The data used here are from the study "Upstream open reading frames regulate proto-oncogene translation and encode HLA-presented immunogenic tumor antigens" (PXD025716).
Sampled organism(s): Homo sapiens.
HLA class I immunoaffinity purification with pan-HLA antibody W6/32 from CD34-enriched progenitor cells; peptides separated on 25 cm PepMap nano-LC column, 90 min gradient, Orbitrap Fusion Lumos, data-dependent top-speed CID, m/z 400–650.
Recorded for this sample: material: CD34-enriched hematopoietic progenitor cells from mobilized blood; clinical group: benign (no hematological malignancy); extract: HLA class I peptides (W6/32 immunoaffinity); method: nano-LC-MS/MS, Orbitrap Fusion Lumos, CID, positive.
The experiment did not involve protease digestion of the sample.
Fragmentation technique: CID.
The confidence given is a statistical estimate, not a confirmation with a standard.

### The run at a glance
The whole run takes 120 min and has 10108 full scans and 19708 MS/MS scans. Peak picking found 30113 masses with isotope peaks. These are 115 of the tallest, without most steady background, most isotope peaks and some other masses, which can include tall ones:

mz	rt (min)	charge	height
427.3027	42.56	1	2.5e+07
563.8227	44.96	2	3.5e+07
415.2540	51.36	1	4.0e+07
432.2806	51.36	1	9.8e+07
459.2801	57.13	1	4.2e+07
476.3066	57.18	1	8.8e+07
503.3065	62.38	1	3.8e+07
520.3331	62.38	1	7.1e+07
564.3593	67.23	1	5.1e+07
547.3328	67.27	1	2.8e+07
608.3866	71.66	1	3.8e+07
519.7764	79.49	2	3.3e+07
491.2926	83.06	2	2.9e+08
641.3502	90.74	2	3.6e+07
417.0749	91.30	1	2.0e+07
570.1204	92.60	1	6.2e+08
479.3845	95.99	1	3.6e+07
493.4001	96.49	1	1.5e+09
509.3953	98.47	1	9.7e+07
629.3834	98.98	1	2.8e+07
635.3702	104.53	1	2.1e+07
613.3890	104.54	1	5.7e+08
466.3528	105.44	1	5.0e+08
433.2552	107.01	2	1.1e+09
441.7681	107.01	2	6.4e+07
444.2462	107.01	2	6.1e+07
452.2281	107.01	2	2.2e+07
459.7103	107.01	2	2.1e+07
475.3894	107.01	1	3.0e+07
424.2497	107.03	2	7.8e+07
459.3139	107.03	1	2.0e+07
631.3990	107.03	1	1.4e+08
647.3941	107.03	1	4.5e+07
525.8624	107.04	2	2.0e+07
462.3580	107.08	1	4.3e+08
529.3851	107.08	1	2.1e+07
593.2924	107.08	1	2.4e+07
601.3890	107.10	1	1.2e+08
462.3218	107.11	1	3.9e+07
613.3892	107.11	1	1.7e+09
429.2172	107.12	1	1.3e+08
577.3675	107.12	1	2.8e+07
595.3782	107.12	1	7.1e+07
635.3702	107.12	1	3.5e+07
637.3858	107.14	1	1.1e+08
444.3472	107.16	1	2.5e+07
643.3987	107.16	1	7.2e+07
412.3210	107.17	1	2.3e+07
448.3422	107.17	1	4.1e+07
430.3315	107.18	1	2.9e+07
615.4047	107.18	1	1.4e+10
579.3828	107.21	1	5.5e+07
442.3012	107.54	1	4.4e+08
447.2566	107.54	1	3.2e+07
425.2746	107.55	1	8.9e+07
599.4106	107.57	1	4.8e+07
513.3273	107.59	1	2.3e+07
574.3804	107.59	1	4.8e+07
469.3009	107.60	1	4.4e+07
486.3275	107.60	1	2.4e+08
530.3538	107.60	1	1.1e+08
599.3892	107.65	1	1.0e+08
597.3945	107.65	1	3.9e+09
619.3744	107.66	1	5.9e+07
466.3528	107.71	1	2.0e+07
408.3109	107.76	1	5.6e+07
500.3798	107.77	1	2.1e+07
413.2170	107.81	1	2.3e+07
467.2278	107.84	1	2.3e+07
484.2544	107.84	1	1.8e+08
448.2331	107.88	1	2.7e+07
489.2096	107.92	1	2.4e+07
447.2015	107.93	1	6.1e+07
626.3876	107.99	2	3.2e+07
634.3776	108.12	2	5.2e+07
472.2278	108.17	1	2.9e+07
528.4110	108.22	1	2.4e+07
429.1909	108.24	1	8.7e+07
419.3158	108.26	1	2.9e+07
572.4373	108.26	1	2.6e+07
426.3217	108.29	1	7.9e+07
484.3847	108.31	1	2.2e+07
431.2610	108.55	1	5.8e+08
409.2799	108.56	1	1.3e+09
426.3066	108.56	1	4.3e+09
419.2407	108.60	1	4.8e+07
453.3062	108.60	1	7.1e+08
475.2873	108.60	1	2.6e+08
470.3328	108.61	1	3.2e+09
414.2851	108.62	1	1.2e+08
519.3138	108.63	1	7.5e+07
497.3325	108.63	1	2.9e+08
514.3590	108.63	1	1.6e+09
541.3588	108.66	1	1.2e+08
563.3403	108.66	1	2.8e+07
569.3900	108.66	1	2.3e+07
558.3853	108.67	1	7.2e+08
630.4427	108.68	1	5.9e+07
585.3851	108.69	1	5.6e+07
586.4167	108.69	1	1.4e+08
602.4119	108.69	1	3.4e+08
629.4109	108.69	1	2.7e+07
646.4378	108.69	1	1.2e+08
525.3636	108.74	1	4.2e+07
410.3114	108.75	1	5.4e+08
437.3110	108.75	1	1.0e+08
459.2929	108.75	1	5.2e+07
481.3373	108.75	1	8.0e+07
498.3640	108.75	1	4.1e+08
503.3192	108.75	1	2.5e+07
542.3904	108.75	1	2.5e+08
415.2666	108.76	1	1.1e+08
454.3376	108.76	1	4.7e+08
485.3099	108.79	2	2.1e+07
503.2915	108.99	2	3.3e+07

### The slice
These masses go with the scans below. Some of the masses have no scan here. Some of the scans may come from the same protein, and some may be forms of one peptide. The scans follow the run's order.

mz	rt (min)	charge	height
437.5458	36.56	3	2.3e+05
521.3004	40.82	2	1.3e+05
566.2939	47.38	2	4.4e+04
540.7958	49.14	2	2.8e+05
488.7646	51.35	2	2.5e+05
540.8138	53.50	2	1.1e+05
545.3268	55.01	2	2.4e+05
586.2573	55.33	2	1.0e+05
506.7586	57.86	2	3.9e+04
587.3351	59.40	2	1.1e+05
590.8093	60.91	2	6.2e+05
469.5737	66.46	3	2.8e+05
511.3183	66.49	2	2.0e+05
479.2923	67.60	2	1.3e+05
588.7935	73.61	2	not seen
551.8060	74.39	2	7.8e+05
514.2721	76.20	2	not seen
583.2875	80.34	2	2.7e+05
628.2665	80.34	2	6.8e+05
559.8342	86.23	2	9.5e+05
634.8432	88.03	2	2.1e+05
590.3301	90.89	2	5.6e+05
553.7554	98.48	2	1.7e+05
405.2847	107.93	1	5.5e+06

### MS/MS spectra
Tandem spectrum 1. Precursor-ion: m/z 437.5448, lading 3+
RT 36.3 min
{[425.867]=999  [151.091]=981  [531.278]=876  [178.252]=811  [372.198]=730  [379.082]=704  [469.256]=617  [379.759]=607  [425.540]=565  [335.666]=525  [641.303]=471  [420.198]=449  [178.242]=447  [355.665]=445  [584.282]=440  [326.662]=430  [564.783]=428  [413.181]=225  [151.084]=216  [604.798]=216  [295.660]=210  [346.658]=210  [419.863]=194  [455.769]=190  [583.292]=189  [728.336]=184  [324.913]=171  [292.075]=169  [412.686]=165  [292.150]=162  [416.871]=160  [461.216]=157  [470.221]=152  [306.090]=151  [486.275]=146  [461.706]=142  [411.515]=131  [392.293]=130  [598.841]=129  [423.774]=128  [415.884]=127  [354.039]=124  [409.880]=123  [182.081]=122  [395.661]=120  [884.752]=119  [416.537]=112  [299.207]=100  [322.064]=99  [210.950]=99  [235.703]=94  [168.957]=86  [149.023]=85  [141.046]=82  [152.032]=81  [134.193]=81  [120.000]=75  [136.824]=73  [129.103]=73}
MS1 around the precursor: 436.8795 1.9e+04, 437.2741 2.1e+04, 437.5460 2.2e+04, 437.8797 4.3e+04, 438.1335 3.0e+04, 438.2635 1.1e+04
Call: RTNPNSGDFRF, 0.99
Fragment matches:
| m/z | ion |
|---|---|
| 372.198 | b3 |
| 469.256 | b4 |
| 335.666 | b6^2+ |
| 641.303 | y5 |
| 355.665 | b7-NH3^2+ |
| 584.282 | y4 |
| 326.662 | b6-H2O^2+ |
| 413.181 | b8-NH3^2+ |
| 583.292 | b5 |
| 728.336 | y6 |
| 412.686 | b8-H2O^2+ |
| 292.150 | b5^2+ |
| 461.216 | y8-H2O^2+ |
| 470.221 | y8^2+ |
| 461.706 | y8-NH3^2+ |

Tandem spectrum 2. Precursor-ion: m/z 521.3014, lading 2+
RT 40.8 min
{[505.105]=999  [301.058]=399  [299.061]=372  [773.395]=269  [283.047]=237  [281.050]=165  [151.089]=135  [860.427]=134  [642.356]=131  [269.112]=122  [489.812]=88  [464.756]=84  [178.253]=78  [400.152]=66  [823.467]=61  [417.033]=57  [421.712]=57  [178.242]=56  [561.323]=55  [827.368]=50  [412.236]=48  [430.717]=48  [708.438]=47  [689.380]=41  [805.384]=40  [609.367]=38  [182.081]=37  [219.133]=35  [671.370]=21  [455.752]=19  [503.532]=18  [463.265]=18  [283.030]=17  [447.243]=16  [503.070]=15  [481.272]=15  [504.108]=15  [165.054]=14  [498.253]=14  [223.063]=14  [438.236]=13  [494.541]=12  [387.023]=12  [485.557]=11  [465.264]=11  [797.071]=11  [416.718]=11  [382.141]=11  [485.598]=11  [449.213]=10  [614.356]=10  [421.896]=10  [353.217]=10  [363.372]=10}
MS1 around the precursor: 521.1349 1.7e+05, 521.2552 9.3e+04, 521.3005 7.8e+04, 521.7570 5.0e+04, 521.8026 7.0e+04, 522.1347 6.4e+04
Call: [-17.0265]-QIKQKVDSL, 0.90
Fragment matches:
| m/z | ion |
|---|---|
| 823.467 | b7 |
| 561.323 | y5 |
| 412.236 | b7^2+ |
| 708.438 | b6 |
| 689.380 | y6 |
| 609.367 | b5 |
| 219.133 | y2 |
| 671.370 | y6-H2O |
| 455.752 | b8^2+ |
| 463.265 | b4-H2O |
| 447.243 | b8-NH3^2+ |
| 481.272 | b4 |
| 353.217 | b3 |
Further peaks fit a co-eluting peptide: LTDRGVMSY, charge 2, m/z 521.26; its peaks: y1 182.081, y2 269.112, y3 400.152, b6 642.356, b7 773.395, y7 827.368, b8 860.427

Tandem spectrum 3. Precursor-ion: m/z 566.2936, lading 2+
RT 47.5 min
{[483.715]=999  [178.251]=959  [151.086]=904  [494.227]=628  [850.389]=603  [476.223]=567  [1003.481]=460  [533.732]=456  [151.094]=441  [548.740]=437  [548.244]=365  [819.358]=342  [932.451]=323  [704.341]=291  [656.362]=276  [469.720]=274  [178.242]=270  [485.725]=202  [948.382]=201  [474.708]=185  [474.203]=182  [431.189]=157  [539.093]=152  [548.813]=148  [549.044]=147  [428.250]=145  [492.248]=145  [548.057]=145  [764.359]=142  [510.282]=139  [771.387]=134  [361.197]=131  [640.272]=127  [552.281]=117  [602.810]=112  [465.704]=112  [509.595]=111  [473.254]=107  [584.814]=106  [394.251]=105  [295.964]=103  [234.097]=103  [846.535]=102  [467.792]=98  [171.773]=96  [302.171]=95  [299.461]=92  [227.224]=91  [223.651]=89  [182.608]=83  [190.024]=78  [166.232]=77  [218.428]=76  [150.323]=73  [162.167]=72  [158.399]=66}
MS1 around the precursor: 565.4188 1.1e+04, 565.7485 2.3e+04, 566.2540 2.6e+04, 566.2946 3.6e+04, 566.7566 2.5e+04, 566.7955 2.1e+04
Call: KALDLDDRW, 0.99
Fragment matches:
| m/z | ion |
|---|---|
| 476.223 | y3 |
| 1003.481 | y8 |
| 819.358 | y6 |
| 932.451 | y7 |
| 704.341 | y5 |
| 656.362 | b6 |
| 428.250 | b4 |
| 771.387 | b7 |
| 361.197 | y2 |

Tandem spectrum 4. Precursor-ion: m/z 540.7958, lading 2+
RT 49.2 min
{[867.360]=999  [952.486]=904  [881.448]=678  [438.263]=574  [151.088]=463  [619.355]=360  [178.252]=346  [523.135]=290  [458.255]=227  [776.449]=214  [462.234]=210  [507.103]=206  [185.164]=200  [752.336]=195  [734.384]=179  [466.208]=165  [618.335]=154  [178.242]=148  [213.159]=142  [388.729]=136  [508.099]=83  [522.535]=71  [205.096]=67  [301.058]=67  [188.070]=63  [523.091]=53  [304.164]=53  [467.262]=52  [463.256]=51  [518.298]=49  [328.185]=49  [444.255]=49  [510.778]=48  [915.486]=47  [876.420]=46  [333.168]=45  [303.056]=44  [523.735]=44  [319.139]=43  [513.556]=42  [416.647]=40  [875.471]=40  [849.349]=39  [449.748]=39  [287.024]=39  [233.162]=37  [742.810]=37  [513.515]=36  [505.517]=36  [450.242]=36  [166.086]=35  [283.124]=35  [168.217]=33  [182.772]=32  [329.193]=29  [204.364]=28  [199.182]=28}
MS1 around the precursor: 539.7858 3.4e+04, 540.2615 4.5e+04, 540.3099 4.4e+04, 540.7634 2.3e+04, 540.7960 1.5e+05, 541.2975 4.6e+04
Call: KAFDRPSLF, 0.99
Fragment matches:
| m/z | ion |
|---|---|
| 952.486 | y8 |
| 881.448 | y7 |
| 619.355 | y5 |
| 458.255 | b8^2+ |
| 462.234 | b4 |
| 734.384 | y6 |
| 618.335 | b5 |
| 463.256 | y4 |
| 449.748 | b8-NH3^2+ |
| 166.086 | y1 |
| 329.193 | b3-H2O |

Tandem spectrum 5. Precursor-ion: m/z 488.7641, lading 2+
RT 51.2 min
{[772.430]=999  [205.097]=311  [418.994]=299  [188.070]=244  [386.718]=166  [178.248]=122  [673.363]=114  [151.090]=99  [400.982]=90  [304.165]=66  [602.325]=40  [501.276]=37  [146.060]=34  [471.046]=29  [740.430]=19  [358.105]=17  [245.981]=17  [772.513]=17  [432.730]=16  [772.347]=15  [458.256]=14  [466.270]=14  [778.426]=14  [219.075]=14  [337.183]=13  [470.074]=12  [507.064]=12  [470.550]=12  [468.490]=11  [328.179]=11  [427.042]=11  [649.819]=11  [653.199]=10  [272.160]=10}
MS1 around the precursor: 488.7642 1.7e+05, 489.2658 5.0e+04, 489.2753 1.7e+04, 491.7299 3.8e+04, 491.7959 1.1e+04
Call: RSSGLTAVW, 0.98
Fragment matches:
| m/z | ion |
|---|---|
| 772.430 | b8 |
| 205.097 | y1 |
| 386.718 | b8^2+ |
| 673.363 | b7 |
| 304.165 | y2 |
| 602.325 | b6 |
| 501.276 | b5 |
| 337.183 | b7^2+ |
| 328.179 | b7-H2O^2+ |
| 272.160 | int GLT |

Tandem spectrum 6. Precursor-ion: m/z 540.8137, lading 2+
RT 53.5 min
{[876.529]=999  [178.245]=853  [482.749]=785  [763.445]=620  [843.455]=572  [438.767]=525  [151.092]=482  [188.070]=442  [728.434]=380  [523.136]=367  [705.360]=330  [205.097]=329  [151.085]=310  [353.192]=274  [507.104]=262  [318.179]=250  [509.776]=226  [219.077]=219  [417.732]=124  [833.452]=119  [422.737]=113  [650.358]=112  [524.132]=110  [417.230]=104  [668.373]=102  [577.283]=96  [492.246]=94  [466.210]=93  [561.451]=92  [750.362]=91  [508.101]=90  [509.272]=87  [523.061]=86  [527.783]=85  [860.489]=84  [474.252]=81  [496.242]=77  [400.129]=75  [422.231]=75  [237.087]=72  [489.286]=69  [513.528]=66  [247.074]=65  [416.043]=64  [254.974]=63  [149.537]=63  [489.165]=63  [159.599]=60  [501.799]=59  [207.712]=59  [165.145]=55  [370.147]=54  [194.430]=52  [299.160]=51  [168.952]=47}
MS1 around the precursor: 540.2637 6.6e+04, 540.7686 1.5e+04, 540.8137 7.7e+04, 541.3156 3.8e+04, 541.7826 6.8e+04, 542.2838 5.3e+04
Call: KSHPSIIIW, 0.98
Fragment matches:
| m/z | ion |
|---|---|
| 876.529 | b8 |
| 763.445 | b7 |
| 438.767 | b8^2+ |
| 728.434 | y6 |
| 205.097 | y1 |
| 353.192 | b3 |
| 318.179 | y2 |
| 650.358 | b6 |

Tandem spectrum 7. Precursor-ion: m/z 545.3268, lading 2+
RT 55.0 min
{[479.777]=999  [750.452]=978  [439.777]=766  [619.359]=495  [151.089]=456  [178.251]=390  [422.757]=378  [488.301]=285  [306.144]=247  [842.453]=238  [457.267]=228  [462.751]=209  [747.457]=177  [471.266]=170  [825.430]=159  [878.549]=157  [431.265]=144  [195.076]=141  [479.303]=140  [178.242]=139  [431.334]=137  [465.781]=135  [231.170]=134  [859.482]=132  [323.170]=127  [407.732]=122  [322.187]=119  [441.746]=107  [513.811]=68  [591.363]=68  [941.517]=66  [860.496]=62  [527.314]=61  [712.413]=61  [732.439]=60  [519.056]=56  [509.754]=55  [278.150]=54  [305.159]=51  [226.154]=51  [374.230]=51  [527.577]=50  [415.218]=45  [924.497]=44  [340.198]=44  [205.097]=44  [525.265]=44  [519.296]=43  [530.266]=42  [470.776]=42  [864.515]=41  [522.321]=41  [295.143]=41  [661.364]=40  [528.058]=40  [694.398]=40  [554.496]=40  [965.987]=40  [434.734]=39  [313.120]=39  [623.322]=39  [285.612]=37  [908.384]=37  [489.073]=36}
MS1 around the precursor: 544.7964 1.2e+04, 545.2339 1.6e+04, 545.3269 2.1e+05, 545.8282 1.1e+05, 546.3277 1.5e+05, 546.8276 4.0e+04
Call: NPKPKFFVL, 0.99
Fragment matches:
| m/z | ion |
|---|---|
| 479.777 | b8^2+ |
| 750.452 | y6 |
| 439.777 | y7^2+ |
| 619.359 | int PKFFV |
| 488.301 | y8^2+ |
| 842.453 | b7-NH3 |
| 471.266 | b8-NH3^2+ |
| 878.549 | y7 |
| 431.265 | y7-NH3^2+ |
| 195.076 | b2-NH3 |
| 231.170 | y2 |
| 859.482 | b7 |
| 323.170 | b3-NH3 |
| 322.187 | b3-H2O |
| 941.517 | b8-NH3 |
| 712.413 | b6 |
| 226.154 | int PK |
| 340.198 | b3 |
| 470.776 | b8-H2O^2+ |
| 295.143 | int FF |
| 694.398 | b6-H2O |

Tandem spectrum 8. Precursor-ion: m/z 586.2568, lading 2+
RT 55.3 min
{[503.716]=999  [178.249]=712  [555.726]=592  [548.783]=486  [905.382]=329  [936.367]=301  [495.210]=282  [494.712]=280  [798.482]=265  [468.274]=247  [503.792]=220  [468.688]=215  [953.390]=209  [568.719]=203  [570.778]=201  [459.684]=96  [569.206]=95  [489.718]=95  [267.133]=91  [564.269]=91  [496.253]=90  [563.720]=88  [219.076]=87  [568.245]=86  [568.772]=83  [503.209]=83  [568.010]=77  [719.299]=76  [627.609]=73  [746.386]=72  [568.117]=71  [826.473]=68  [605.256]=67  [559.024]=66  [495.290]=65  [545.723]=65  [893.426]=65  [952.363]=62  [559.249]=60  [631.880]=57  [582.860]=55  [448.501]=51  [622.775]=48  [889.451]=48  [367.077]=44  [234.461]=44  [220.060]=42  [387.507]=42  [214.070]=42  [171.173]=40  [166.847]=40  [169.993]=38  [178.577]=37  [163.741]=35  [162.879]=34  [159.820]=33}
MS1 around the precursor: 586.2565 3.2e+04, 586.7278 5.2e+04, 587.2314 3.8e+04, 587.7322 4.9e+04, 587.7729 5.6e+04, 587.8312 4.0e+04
Call: GSHHWNWTF, 0.90
Fragment matches:
| m/z | ion |
|---|---|
| 503.716 | b8^2+ |
| 905.382 | b7 |
| 495.210 | b8-H2O^2+ isotope |
| 494.712 | b8-H2O^2+ |
| 267.133 | y2 |
| 719.299 | b6 |
| 605.256 | b5 |

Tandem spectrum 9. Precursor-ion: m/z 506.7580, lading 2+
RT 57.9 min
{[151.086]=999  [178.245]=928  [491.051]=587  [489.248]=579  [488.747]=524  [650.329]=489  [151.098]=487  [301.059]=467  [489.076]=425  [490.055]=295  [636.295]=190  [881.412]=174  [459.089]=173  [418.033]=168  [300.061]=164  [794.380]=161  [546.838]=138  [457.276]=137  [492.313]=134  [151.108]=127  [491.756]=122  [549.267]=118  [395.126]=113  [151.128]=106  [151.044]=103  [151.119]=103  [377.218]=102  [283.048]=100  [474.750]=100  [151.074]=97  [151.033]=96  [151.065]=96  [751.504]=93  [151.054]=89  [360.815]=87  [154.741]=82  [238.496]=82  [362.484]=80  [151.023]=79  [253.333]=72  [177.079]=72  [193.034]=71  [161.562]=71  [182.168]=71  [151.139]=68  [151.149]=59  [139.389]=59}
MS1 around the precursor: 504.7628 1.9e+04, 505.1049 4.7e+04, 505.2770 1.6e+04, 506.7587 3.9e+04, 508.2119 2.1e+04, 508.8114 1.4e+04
Call: KTFSWGSSL, 0.90
Fragment matches:
| m/z | ion |
|---|---|
| 650.329 | b5 |
| 636.295 | y6 |
| 881.412 | b8 |
| 794.380 | b7 |
| 549.267 | y5 |
| 377.218 | b3 |

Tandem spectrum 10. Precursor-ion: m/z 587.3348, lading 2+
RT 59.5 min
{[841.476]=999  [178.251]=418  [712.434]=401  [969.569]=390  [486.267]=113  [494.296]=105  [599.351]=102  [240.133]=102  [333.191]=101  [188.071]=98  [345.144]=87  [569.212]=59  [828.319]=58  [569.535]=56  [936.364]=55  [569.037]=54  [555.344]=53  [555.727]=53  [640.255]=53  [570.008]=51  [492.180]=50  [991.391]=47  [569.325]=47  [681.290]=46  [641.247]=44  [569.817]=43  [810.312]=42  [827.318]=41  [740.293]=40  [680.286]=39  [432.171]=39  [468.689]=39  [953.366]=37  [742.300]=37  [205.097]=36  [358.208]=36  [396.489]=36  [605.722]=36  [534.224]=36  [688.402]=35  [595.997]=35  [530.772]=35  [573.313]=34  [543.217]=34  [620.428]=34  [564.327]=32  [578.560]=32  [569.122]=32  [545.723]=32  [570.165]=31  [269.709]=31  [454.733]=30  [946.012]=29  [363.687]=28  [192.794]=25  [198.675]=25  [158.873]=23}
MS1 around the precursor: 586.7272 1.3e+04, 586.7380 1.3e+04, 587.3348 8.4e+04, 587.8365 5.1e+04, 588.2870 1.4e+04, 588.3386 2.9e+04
Call: RSLELLEKW, 0.99
Fragment matches:
| m/z | ion |
|---|---|
| 841.476 | b7 |
| 712.434 | b6 |
| 969.569 | b8 |
| 486.267 | b4 |
| 599.351 | b5 |
| 333.191 | y2 |
| 205.097 | y1 |
| 688.402 | y5 |
Further peaks fit a co-eluting peptide: SSEQTFM[+15.9949]YY, charge 2, m/z 586.23; its peaks: y2 345.144, b4 432.171, y3 492.180, b6 680.286, y5 740.293, b7 827.318

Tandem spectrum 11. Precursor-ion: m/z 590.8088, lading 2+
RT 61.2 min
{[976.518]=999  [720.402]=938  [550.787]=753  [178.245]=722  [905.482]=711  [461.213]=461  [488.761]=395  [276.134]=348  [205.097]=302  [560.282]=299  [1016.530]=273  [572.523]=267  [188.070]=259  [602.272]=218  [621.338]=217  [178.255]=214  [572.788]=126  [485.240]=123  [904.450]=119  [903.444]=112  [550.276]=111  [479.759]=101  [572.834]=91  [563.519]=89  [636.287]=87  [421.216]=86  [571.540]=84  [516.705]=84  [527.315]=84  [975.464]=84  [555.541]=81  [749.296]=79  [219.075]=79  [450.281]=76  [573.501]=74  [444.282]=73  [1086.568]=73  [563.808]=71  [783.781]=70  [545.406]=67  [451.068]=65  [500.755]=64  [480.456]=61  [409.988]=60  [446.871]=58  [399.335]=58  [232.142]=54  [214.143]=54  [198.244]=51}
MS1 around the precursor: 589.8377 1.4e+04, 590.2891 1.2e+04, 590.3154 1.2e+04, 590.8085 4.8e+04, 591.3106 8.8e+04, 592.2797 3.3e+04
Call: RTYSLVGQAW, 0.99
Fragment matches:
| m/z | ion |
|---|---|
| 976.518 | b9 |
| 720.402 | b6 |
| 905.482 | b8 |
| 461.213 | y4 |
| 488.761 | b9^2+ |
| 276.134 | y2 |
| 205.097 | y1 |
| 560.282 | y5 |
| 621.338 | b5 |
| 479.759 | b9-H2O^2+ |
| 421.216 | b3 |

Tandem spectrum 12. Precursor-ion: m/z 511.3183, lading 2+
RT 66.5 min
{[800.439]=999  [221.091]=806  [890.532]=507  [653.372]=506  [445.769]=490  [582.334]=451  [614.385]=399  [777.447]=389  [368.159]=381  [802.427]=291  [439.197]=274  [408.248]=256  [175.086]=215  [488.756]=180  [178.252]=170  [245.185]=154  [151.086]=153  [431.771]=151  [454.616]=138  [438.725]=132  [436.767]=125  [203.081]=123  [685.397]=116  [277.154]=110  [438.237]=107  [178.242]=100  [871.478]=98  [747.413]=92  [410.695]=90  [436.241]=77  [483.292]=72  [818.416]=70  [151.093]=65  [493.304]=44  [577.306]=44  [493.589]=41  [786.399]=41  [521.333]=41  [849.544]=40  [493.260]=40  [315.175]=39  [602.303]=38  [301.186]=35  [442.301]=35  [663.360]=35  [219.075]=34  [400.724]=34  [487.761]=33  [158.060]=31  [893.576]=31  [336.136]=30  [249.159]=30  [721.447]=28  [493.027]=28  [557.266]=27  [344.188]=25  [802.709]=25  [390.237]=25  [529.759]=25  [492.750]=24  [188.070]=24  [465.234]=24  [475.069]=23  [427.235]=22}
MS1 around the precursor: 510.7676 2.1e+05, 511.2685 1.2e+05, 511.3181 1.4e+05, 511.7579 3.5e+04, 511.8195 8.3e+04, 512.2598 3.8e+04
Call: ATKTVIYLL, 0.99
Fragment matches:
| m/z | ion |
|---|---|
| 890.532 | b8 |
| 445.769 | b8^2+ |
| 614.385 | b6 |
| 777.447 | b7 |
| 408.248 | y3 |
| 245.185 | y2 |
| 436.767 | b8-H2O^2+ |
| 483.292 | b5-H2O |
| 521.333 | y4 |
| 849.544 | y7 |
| 301.186 | b3 |
| 442.301 | int KTVI |
| 721.447 | y6 |
| 390.237 | y3-H2O |

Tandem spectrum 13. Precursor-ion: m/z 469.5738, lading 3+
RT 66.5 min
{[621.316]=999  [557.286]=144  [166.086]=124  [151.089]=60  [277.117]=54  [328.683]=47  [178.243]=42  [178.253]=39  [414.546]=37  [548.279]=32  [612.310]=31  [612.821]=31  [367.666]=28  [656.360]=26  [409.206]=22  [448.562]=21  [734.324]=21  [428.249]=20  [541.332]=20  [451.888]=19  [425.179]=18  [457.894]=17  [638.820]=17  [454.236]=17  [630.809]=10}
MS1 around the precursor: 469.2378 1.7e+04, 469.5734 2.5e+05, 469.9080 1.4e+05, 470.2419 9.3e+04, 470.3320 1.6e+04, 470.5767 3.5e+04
Call: KALDLDDRWQF, 0.99
Fragment matches:
| m/z | ion |
|---|---|
| 621.316 | b10^2+ |
| 557.286 | b9^2+ |
| 166.086 | y1 |
| 277.117 | y2-NH3 |
| 328.683 | b6^2+ |
| 548.279 | b9-H2O^2+ |
| 612.310 | b10-H2O^2+ |
| 367.666 | y5-NH3^2+ |
| 656.360 | b6 |
| 734.324 | y5-NH3 |
| 428.249 | b4 |
| 541.332 | b5 |
| 425.179 | y6-NH3^2+ |

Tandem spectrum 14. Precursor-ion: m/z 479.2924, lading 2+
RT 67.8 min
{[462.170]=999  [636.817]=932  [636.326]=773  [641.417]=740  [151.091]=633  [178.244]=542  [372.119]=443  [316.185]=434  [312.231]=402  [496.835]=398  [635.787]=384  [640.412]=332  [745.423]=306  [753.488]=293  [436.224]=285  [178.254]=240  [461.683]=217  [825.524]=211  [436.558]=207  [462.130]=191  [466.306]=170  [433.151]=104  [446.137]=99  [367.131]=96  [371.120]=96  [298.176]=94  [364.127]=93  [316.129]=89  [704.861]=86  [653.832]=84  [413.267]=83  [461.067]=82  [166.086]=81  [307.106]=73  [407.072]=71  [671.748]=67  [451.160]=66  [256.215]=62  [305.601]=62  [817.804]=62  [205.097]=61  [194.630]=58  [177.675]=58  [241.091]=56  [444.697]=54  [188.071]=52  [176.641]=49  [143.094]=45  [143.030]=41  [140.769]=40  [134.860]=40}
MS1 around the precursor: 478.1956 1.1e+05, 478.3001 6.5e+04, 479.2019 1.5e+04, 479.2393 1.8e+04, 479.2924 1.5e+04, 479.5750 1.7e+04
Call: VLVAAVSLW, 0.90
Fragment matches:
| m/z | ion |
|---|---|
| 312.231 | b3 |
| 640.412 | b7 |
| 745.423 | y7 |
| 753.488 | b8 |
| 205.097 | y1 |

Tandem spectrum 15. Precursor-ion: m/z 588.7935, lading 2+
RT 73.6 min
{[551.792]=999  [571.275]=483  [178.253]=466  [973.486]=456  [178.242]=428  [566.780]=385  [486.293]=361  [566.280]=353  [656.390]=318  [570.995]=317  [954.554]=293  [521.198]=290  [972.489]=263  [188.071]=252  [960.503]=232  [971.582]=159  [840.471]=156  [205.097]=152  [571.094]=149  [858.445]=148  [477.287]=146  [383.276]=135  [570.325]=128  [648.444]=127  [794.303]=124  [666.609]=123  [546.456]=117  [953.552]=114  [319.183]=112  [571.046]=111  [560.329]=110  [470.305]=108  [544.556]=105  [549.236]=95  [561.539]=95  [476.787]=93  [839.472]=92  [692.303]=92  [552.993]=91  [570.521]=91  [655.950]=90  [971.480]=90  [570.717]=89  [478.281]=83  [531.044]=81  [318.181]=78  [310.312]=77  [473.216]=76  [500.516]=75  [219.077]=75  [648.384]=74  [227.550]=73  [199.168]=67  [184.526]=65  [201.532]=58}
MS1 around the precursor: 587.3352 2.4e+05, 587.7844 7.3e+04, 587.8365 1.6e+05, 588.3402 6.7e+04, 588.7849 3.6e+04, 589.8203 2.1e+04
Call: RLLSWSDNW, 0.99
Fragment matches:
| m/z | ion |
|---|---|
| 656.390 | b5 |
| 521.198 | y4 |
| 972.489 | b8 |
| 205.097 | y1 |
| 858.445 | b7 |
| 383.276 | b3 |
| 794.303 | y6 |
| 470.305 | b4 |

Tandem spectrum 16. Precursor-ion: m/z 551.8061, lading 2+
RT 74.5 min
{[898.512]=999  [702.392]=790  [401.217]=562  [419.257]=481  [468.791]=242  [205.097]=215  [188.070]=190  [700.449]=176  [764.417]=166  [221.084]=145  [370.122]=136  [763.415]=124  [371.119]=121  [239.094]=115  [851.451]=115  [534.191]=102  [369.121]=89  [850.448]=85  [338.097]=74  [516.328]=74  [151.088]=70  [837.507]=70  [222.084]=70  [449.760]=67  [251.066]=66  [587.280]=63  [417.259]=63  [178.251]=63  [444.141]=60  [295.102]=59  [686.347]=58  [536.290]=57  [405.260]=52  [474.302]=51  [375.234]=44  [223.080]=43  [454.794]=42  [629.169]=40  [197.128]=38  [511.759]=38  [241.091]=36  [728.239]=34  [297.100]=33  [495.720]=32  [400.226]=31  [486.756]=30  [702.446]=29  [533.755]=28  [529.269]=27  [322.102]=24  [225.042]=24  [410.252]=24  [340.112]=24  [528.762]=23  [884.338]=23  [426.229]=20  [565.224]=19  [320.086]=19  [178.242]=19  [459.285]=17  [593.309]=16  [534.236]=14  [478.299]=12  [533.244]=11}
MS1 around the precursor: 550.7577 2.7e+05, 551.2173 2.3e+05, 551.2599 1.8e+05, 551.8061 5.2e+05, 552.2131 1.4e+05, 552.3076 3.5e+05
Call: RLFVGEPVW, 0.99
Fragment matches:
| m/z | ion |
|---|---|
| 898.512 | b8 |
| 702.392 | b6 |
| 401.217 | y3 |
| 205.097 | y1 |
| 516.328 | b4 |
| 449.760 | b8^2+ |
| 587.280 | y5 |
| 417.259 | b3 |
| 686.347 | y6 |
| 197.128 | int PV |
| 400.226 | b7^2+ |

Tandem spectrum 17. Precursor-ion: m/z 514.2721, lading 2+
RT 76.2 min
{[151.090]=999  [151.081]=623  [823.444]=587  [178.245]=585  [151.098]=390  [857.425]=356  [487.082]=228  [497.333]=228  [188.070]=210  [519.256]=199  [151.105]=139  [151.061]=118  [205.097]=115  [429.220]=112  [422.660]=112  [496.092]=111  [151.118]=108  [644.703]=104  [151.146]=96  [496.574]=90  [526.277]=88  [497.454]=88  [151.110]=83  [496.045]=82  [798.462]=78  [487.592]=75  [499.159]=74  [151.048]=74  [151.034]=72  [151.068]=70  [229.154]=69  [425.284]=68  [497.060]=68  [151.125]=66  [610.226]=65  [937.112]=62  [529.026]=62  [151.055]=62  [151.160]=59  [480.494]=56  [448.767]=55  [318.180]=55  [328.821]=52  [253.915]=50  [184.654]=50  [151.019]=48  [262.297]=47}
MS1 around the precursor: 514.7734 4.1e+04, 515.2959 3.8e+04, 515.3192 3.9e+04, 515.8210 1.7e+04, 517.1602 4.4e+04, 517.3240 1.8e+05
Call: GLFAHPSLW, 0.99
Fragment matches:
| m/z | ion |
|---|---|
| 823.444 | b8 |
| 857.425 | y7 |
| 205.097 | y1 |
| 429.220 | y7^2+ |
| 526.277 | b5 |
| 318.180 | b3 |

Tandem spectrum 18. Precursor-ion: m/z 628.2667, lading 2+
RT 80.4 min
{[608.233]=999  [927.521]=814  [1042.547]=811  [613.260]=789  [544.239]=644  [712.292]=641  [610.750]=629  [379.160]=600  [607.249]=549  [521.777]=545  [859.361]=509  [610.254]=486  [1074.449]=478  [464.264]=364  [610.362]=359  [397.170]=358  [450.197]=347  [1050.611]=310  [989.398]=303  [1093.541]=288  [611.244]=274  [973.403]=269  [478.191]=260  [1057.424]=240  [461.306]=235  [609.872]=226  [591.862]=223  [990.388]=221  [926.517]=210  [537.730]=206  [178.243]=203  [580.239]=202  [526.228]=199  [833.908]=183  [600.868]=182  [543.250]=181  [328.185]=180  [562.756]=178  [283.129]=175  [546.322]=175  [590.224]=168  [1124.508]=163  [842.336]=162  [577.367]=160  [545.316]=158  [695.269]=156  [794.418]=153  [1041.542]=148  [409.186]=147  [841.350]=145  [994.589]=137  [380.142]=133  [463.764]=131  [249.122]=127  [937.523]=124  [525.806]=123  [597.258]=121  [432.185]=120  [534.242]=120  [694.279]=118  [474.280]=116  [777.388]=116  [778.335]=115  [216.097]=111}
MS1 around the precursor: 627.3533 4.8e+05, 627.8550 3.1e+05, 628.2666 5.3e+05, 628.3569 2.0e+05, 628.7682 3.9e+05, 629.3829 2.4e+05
Call: FTDNFSFNTY, 0.99
Fragment matches:
| m/z | ion |
|---|---|
| 608.233 | b5-NH3 |
| 613.260 | y5-H2O |
| 544.239 | y4 |
| 712.292 | b6 |
| 379.160 | y3-H2O |
| 607.249 | b5-H2O |
| 859.361 | b7 |
| 1074.449 | b9 |
| 397.170 | y3 |
| 450.197 | a4 |
| 989.398 | y8-H2O |
| 973.403 | b8 |
| 478.191 | b4 |
| 1057.424 | b9-NH3 |
| 990.388 | y8-NH3 |
| 526.228 | y4-H2O |
| 283.129 | y2 |
| 842.336 | b7-NH3 |
| 695.269 | b6-NH3 |
| 841.350 | b7-H2O |
| 380.142 | y3-NH3 |
| 249.122 | b2 |
| 694.279 | b6-H2O |
| 778.335 | y6 |
| 216.097 | int NT |
Further peaks fit a co-eluting peptide: IVDPNGLARLW, charge 2, m/z 627.35; its peaks: b3 328.185, y3 474.280, y4 545.316, y8 926.517, y9 1041.542

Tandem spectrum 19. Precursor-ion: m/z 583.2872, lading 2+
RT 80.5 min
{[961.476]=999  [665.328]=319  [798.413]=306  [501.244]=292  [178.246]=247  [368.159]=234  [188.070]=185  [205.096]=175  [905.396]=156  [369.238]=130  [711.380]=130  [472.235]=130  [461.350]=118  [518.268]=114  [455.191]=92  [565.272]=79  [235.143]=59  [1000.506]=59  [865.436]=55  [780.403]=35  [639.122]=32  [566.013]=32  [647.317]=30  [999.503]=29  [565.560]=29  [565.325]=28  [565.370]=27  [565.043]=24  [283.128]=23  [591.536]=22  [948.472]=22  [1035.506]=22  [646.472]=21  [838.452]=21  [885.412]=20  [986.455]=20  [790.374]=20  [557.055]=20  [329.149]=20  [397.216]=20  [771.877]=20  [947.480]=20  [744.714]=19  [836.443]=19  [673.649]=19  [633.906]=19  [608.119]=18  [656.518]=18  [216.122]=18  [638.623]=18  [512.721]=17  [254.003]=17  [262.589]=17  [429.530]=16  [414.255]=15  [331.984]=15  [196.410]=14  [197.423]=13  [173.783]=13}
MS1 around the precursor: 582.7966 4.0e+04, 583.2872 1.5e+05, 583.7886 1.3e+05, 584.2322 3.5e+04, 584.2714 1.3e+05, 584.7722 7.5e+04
Call: HSYLPLSYW, 0.99
Fragment matches:
| m/z | ion |
|---|---|
| 961.476 | b8 |
| 665.328 | y5 |
| 798.413 | b7 |
| 501.244 | b4 |
| 368.159 | y2 |
| 205.096 | y1 |
| 711.380 | b6 |
| 472.235 | b8-H2O^2+ |
| 455.191 | y3 |
| 780.403 | b7-H2O |
| 647.317 | y5-H2O |

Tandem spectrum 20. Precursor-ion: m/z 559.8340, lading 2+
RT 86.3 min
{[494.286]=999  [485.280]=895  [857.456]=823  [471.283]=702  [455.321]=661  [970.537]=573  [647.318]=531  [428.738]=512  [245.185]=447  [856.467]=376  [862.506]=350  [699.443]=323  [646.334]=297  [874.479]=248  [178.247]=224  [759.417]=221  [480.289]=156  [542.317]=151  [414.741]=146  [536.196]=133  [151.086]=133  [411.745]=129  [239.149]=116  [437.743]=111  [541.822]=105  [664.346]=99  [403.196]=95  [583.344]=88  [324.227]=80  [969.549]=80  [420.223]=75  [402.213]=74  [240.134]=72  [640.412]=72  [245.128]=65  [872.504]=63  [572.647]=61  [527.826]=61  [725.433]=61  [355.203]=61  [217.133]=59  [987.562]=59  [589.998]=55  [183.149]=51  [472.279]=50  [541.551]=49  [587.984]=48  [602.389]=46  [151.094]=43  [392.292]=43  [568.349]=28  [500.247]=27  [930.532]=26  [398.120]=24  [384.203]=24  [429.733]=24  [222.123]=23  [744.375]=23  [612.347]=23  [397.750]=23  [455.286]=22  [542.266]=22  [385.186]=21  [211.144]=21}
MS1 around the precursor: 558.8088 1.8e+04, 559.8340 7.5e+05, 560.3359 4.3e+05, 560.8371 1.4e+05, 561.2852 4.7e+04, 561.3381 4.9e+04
Call: QKYPFPILI, 0.99
Fragment matches:
| m/z | ion |
|---|---|
| 494.286 | b8^2+ |
| 485.280 | b8-H2O^2+ |
| 857.456 | b7-NH3 |
| 455.321 | y4 |
| 970.537 | b8-NH3 |
| 647.318 | b5-NH3 |
| 428.738 | b7-H2O^2+ |
| 245.185 | y2 |
| 856.467 | b7-H2O |
| 862.506 | y7 |
| 699.443 | y6 |
| 646.334 | b5-H2O |
| 874.479 | b7 |
| 239.149 | b2-H2O |
| 437.743 | b7^2+ |
| 664.346 | b5 |
| 403.196 | b3-NH3 |
| 324.227 | int PIL |
| 969.549 | b8-H2O |
| 420.223 | b3 |
| 402.213 | b3-H2O |
| 240.134 | b2-NH3 |
| 245.128 | int PF |
| 217.133 | int PF-CO |
| 987.562 | b8 |
| 183.149 | int PI-CO |
| 602.389 | y5 |
| 568.349 | int PFPIL |
| 500.247 | b4-NH3 |
| 744.375 | b6-NH3 |
| 211.144 | int PI |

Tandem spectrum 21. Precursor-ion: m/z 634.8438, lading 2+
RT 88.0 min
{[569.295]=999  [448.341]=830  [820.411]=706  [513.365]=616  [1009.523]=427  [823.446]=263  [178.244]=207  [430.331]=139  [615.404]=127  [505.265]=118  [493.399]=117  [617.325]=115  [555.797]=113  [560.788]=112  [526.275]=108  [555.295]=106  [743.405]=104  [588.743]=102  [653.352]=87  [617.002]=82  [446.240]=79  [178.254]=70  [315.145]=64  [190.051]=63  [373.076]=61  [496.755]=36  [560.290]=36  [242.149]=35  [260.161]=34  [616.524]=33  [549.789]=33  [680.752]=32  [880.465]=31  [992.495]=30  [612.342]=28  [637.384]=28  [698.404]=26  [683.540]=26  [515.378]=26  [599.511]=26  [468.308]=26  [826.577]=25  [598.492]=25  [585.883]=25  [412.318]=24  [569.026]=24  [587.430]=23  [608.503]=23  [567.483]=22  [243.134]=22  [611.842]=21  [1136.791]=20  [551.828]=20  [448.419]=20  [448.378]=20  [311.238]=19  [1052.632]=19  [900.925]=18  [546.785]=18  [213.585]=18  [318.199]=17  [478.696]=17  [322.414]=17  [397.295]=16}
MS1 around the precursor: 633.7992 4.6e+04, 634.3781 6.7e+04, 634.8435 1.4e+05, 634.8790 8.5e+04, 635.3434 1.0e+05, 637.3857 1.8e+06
Relative to scan 17, this peptide measures about 241.14 Da heavier. The peaks in common include that scan's b5 and b8. Shifted by that mass, divided by the ion's charge: that scan's y1 to 446.240 (y3 here), y7^2+ to 549.789 (y9^2+ here).
Call: GLFAHPSLWQL, 0.99
Fragment matches:
| m/z | ion |
|---|---|
| 569.295 | b10^2+ |
| 1009.523 | b9 |
| 823.446 | b8 |
| 505.265 | b9^2+ |
| 526.275 | b5 |
| 743.405 | y6 |
| 446.240 | y3 |
| 560.290 | b10-H2O^2+ |
| 242.149 | y2-H2O |
| 260.161 | y2 |
| 549.789 | y9^2+ |
| 880.465 | y7 |
| 243.134 | y2-NH3 |

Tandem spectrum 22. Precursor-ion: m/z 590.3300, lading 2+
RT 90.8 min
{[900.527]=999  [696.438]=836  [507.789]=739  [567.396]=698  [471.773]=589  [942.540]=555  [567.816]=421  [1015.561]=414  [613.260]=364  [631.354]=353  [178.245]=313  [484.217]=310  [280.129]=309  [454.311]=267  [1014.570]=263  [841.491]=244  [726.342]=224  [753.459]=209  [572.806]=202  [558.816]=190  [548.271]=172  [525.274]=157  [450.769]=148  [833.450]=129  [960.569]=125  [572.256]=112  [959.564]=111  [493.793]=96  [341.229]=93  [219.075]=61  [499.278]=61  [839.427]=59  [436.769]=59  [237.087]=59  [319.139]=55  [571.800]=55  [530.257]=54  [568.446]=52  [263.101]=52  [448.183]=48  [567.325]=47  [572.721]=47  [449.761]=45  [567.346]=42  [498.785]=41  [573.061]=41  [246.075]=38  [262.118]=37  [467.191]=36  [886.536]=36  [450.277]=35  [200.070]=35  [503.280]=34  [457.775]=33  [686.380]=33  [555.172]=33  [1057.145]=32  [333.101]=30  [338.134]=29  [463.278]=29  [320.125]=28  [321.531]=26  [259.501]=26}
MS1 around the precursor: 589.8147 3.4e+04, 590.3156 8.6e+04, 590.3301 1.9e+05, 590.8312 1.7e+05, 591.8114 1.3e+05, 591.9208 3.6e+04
Call: RIALLEGFNF, 0.99
Fragment matches:
| m/z | ion |
|---|---|
| 900.527 | b8 |
| 696.438 | b6 |
| 507.789 | b9^2+ |
| 567.396 | b5 |
| 613.260 | y5 |
| 484.217 | y4 |
| 280.129 | y2 |
| 454.311 | b4 |
| 1014.570 | b9 |
| 726.342 | y6 |
| 753.459 | b7 |
| 450.769 | b8^2+ |
| 341.229 | b3 |
| 499.278 | b9-NH3^2+ |
| 839.427 | y7 |
| 319.139 | int GFN |
| 263.101 | y2-NH3 |
| 448.183 | int EGFN |
| 498.785 | b9-H2O^2+ |
| 262.118 | y2-H2O |
| 467.191 | y4-NH3 |

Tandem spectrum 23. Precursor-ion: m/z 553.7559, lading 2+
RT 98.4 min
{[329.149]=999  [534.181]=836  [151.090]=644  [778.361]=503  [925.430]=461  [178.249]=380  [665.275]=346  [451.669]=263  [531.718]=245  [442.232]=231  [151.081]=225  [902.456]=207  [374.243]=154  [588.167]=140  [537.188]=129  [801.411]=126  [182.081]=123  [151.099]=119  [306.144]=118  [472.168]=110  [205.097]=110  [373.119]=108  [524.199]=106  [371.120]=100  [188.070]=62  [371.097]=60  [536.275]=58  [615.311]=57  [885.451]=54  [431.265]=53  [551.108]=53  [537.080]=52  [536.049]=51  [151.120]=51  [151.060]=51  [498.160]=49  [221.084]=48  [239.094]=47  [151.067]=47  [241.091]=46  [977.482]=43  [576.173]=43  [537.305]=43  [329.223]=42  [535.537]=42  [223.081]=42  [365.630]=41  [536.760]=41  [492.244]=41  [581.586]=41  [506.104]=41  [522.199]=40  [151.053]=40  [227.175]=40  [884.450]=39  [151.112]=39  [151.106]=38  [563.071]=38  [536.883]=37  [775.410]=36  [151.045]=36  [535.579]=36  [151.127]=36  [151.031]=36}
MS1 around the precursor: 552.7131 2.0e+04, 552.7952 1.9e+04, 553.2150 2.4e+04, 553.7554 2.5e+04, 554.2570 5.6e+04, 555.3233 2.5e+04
Call: DSEGYLLFY, 0.98
Fragment matches:
| m/z | ion |
|---|---|
| 329.149 | y2 |
| 534.181 | b5-H2O |
| 778.361 | b7 |
| 925.430 | b8 |
| 665.275 | b6 |
| 442.232 | y3 |
| 374.243 | int LLF |
| 182.081 | y1 |
| 371.120 | b4-H2O |
| 537.305 | y4-H2O |
| 227.175 | int LL |

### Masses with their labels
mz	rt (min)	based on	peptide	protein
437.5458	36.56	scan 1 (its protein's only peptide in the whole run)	RTNPNSGDFRF	RLIM (rests on one peptide)
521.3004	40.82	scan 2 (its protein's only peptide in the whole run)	[-17.0265]-QIKQKVDSL	HNRNPCL1 (or a close relative) (rests on one peptide)
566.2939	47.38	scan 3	KALDLDDRW	ABRAXAS1
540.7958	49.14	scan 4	KAFDRPSLF	ZNF564
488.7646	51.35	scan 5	RSSGLTAVW	COPA
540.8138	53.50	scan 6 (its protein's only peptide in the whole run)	KSHPSIIIW	MANBA (rests on one peptide)
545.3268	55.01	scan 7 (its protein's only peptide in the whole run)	NPKPKFFVL	CPPED1 (rests on one peptide)
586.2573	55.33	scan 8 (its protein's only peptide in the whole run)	GSHHWNWTF	SLC9A1 (rests on one peptide)
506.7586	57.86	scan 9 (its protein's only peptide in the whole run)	KTFSWGSSL	ZNF283 (rests on one peptide)
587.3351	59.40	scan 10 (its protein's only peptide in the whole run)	RSLELLEKW	ANAPC2 (rests on one peptide)
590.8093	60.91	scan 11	RTYSLVGQAW	LAT2
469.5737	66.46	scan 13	KALDLDDRWQF	ABRAXAS1
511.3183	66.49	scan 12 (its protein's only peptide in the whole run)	ATKTVIYLL	TMEM164 (rests on one peptide)
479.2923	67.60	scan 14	VLVAAVSLW	NCAPD2
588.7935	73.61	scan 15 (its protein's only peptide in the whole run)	RLLSWSDNW	NT5C (rests on one peptide)
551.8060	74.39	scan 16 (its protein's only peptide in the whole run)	RLFVGEPVW	ADI1 (rests on one peptide)
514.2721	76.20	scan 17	GLFAHPSLW	NUP85
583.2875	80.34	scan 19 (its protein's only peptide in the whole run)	HSYLPLSYW	MPL (rests on one peptide)
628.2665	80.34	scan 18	FTDNFSFNTY	SETDB2
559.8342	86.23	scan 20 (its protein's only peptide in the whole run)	QKYPFPILI	INTS7 (rests on one peptide)
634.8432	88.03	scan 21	GLFAHPSLWQL	NUP85
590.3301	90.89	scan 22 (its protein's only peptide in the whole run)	RIALLEGFNF	MMACHC (rests on one peptide)
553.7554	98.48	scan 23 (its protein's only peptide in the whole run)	DSEGYLLFY	USP27X (or a close relative) (rests on one peptide)
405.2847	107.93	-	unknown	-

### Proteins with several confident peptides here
- Scans 3 and 13: 2 peptides of BRCA1-A complex subunit Abraxas 1 (ABRAXAS1, Q6UWZ7). These scans cover residues 347-357 of its 409 residues.
- Scans 17 and 21: 2 peptides of Nuclear pore complex protein Nup85 (NUP85, Q9BW27). These scans cover residues 409-419 of its 656 residues.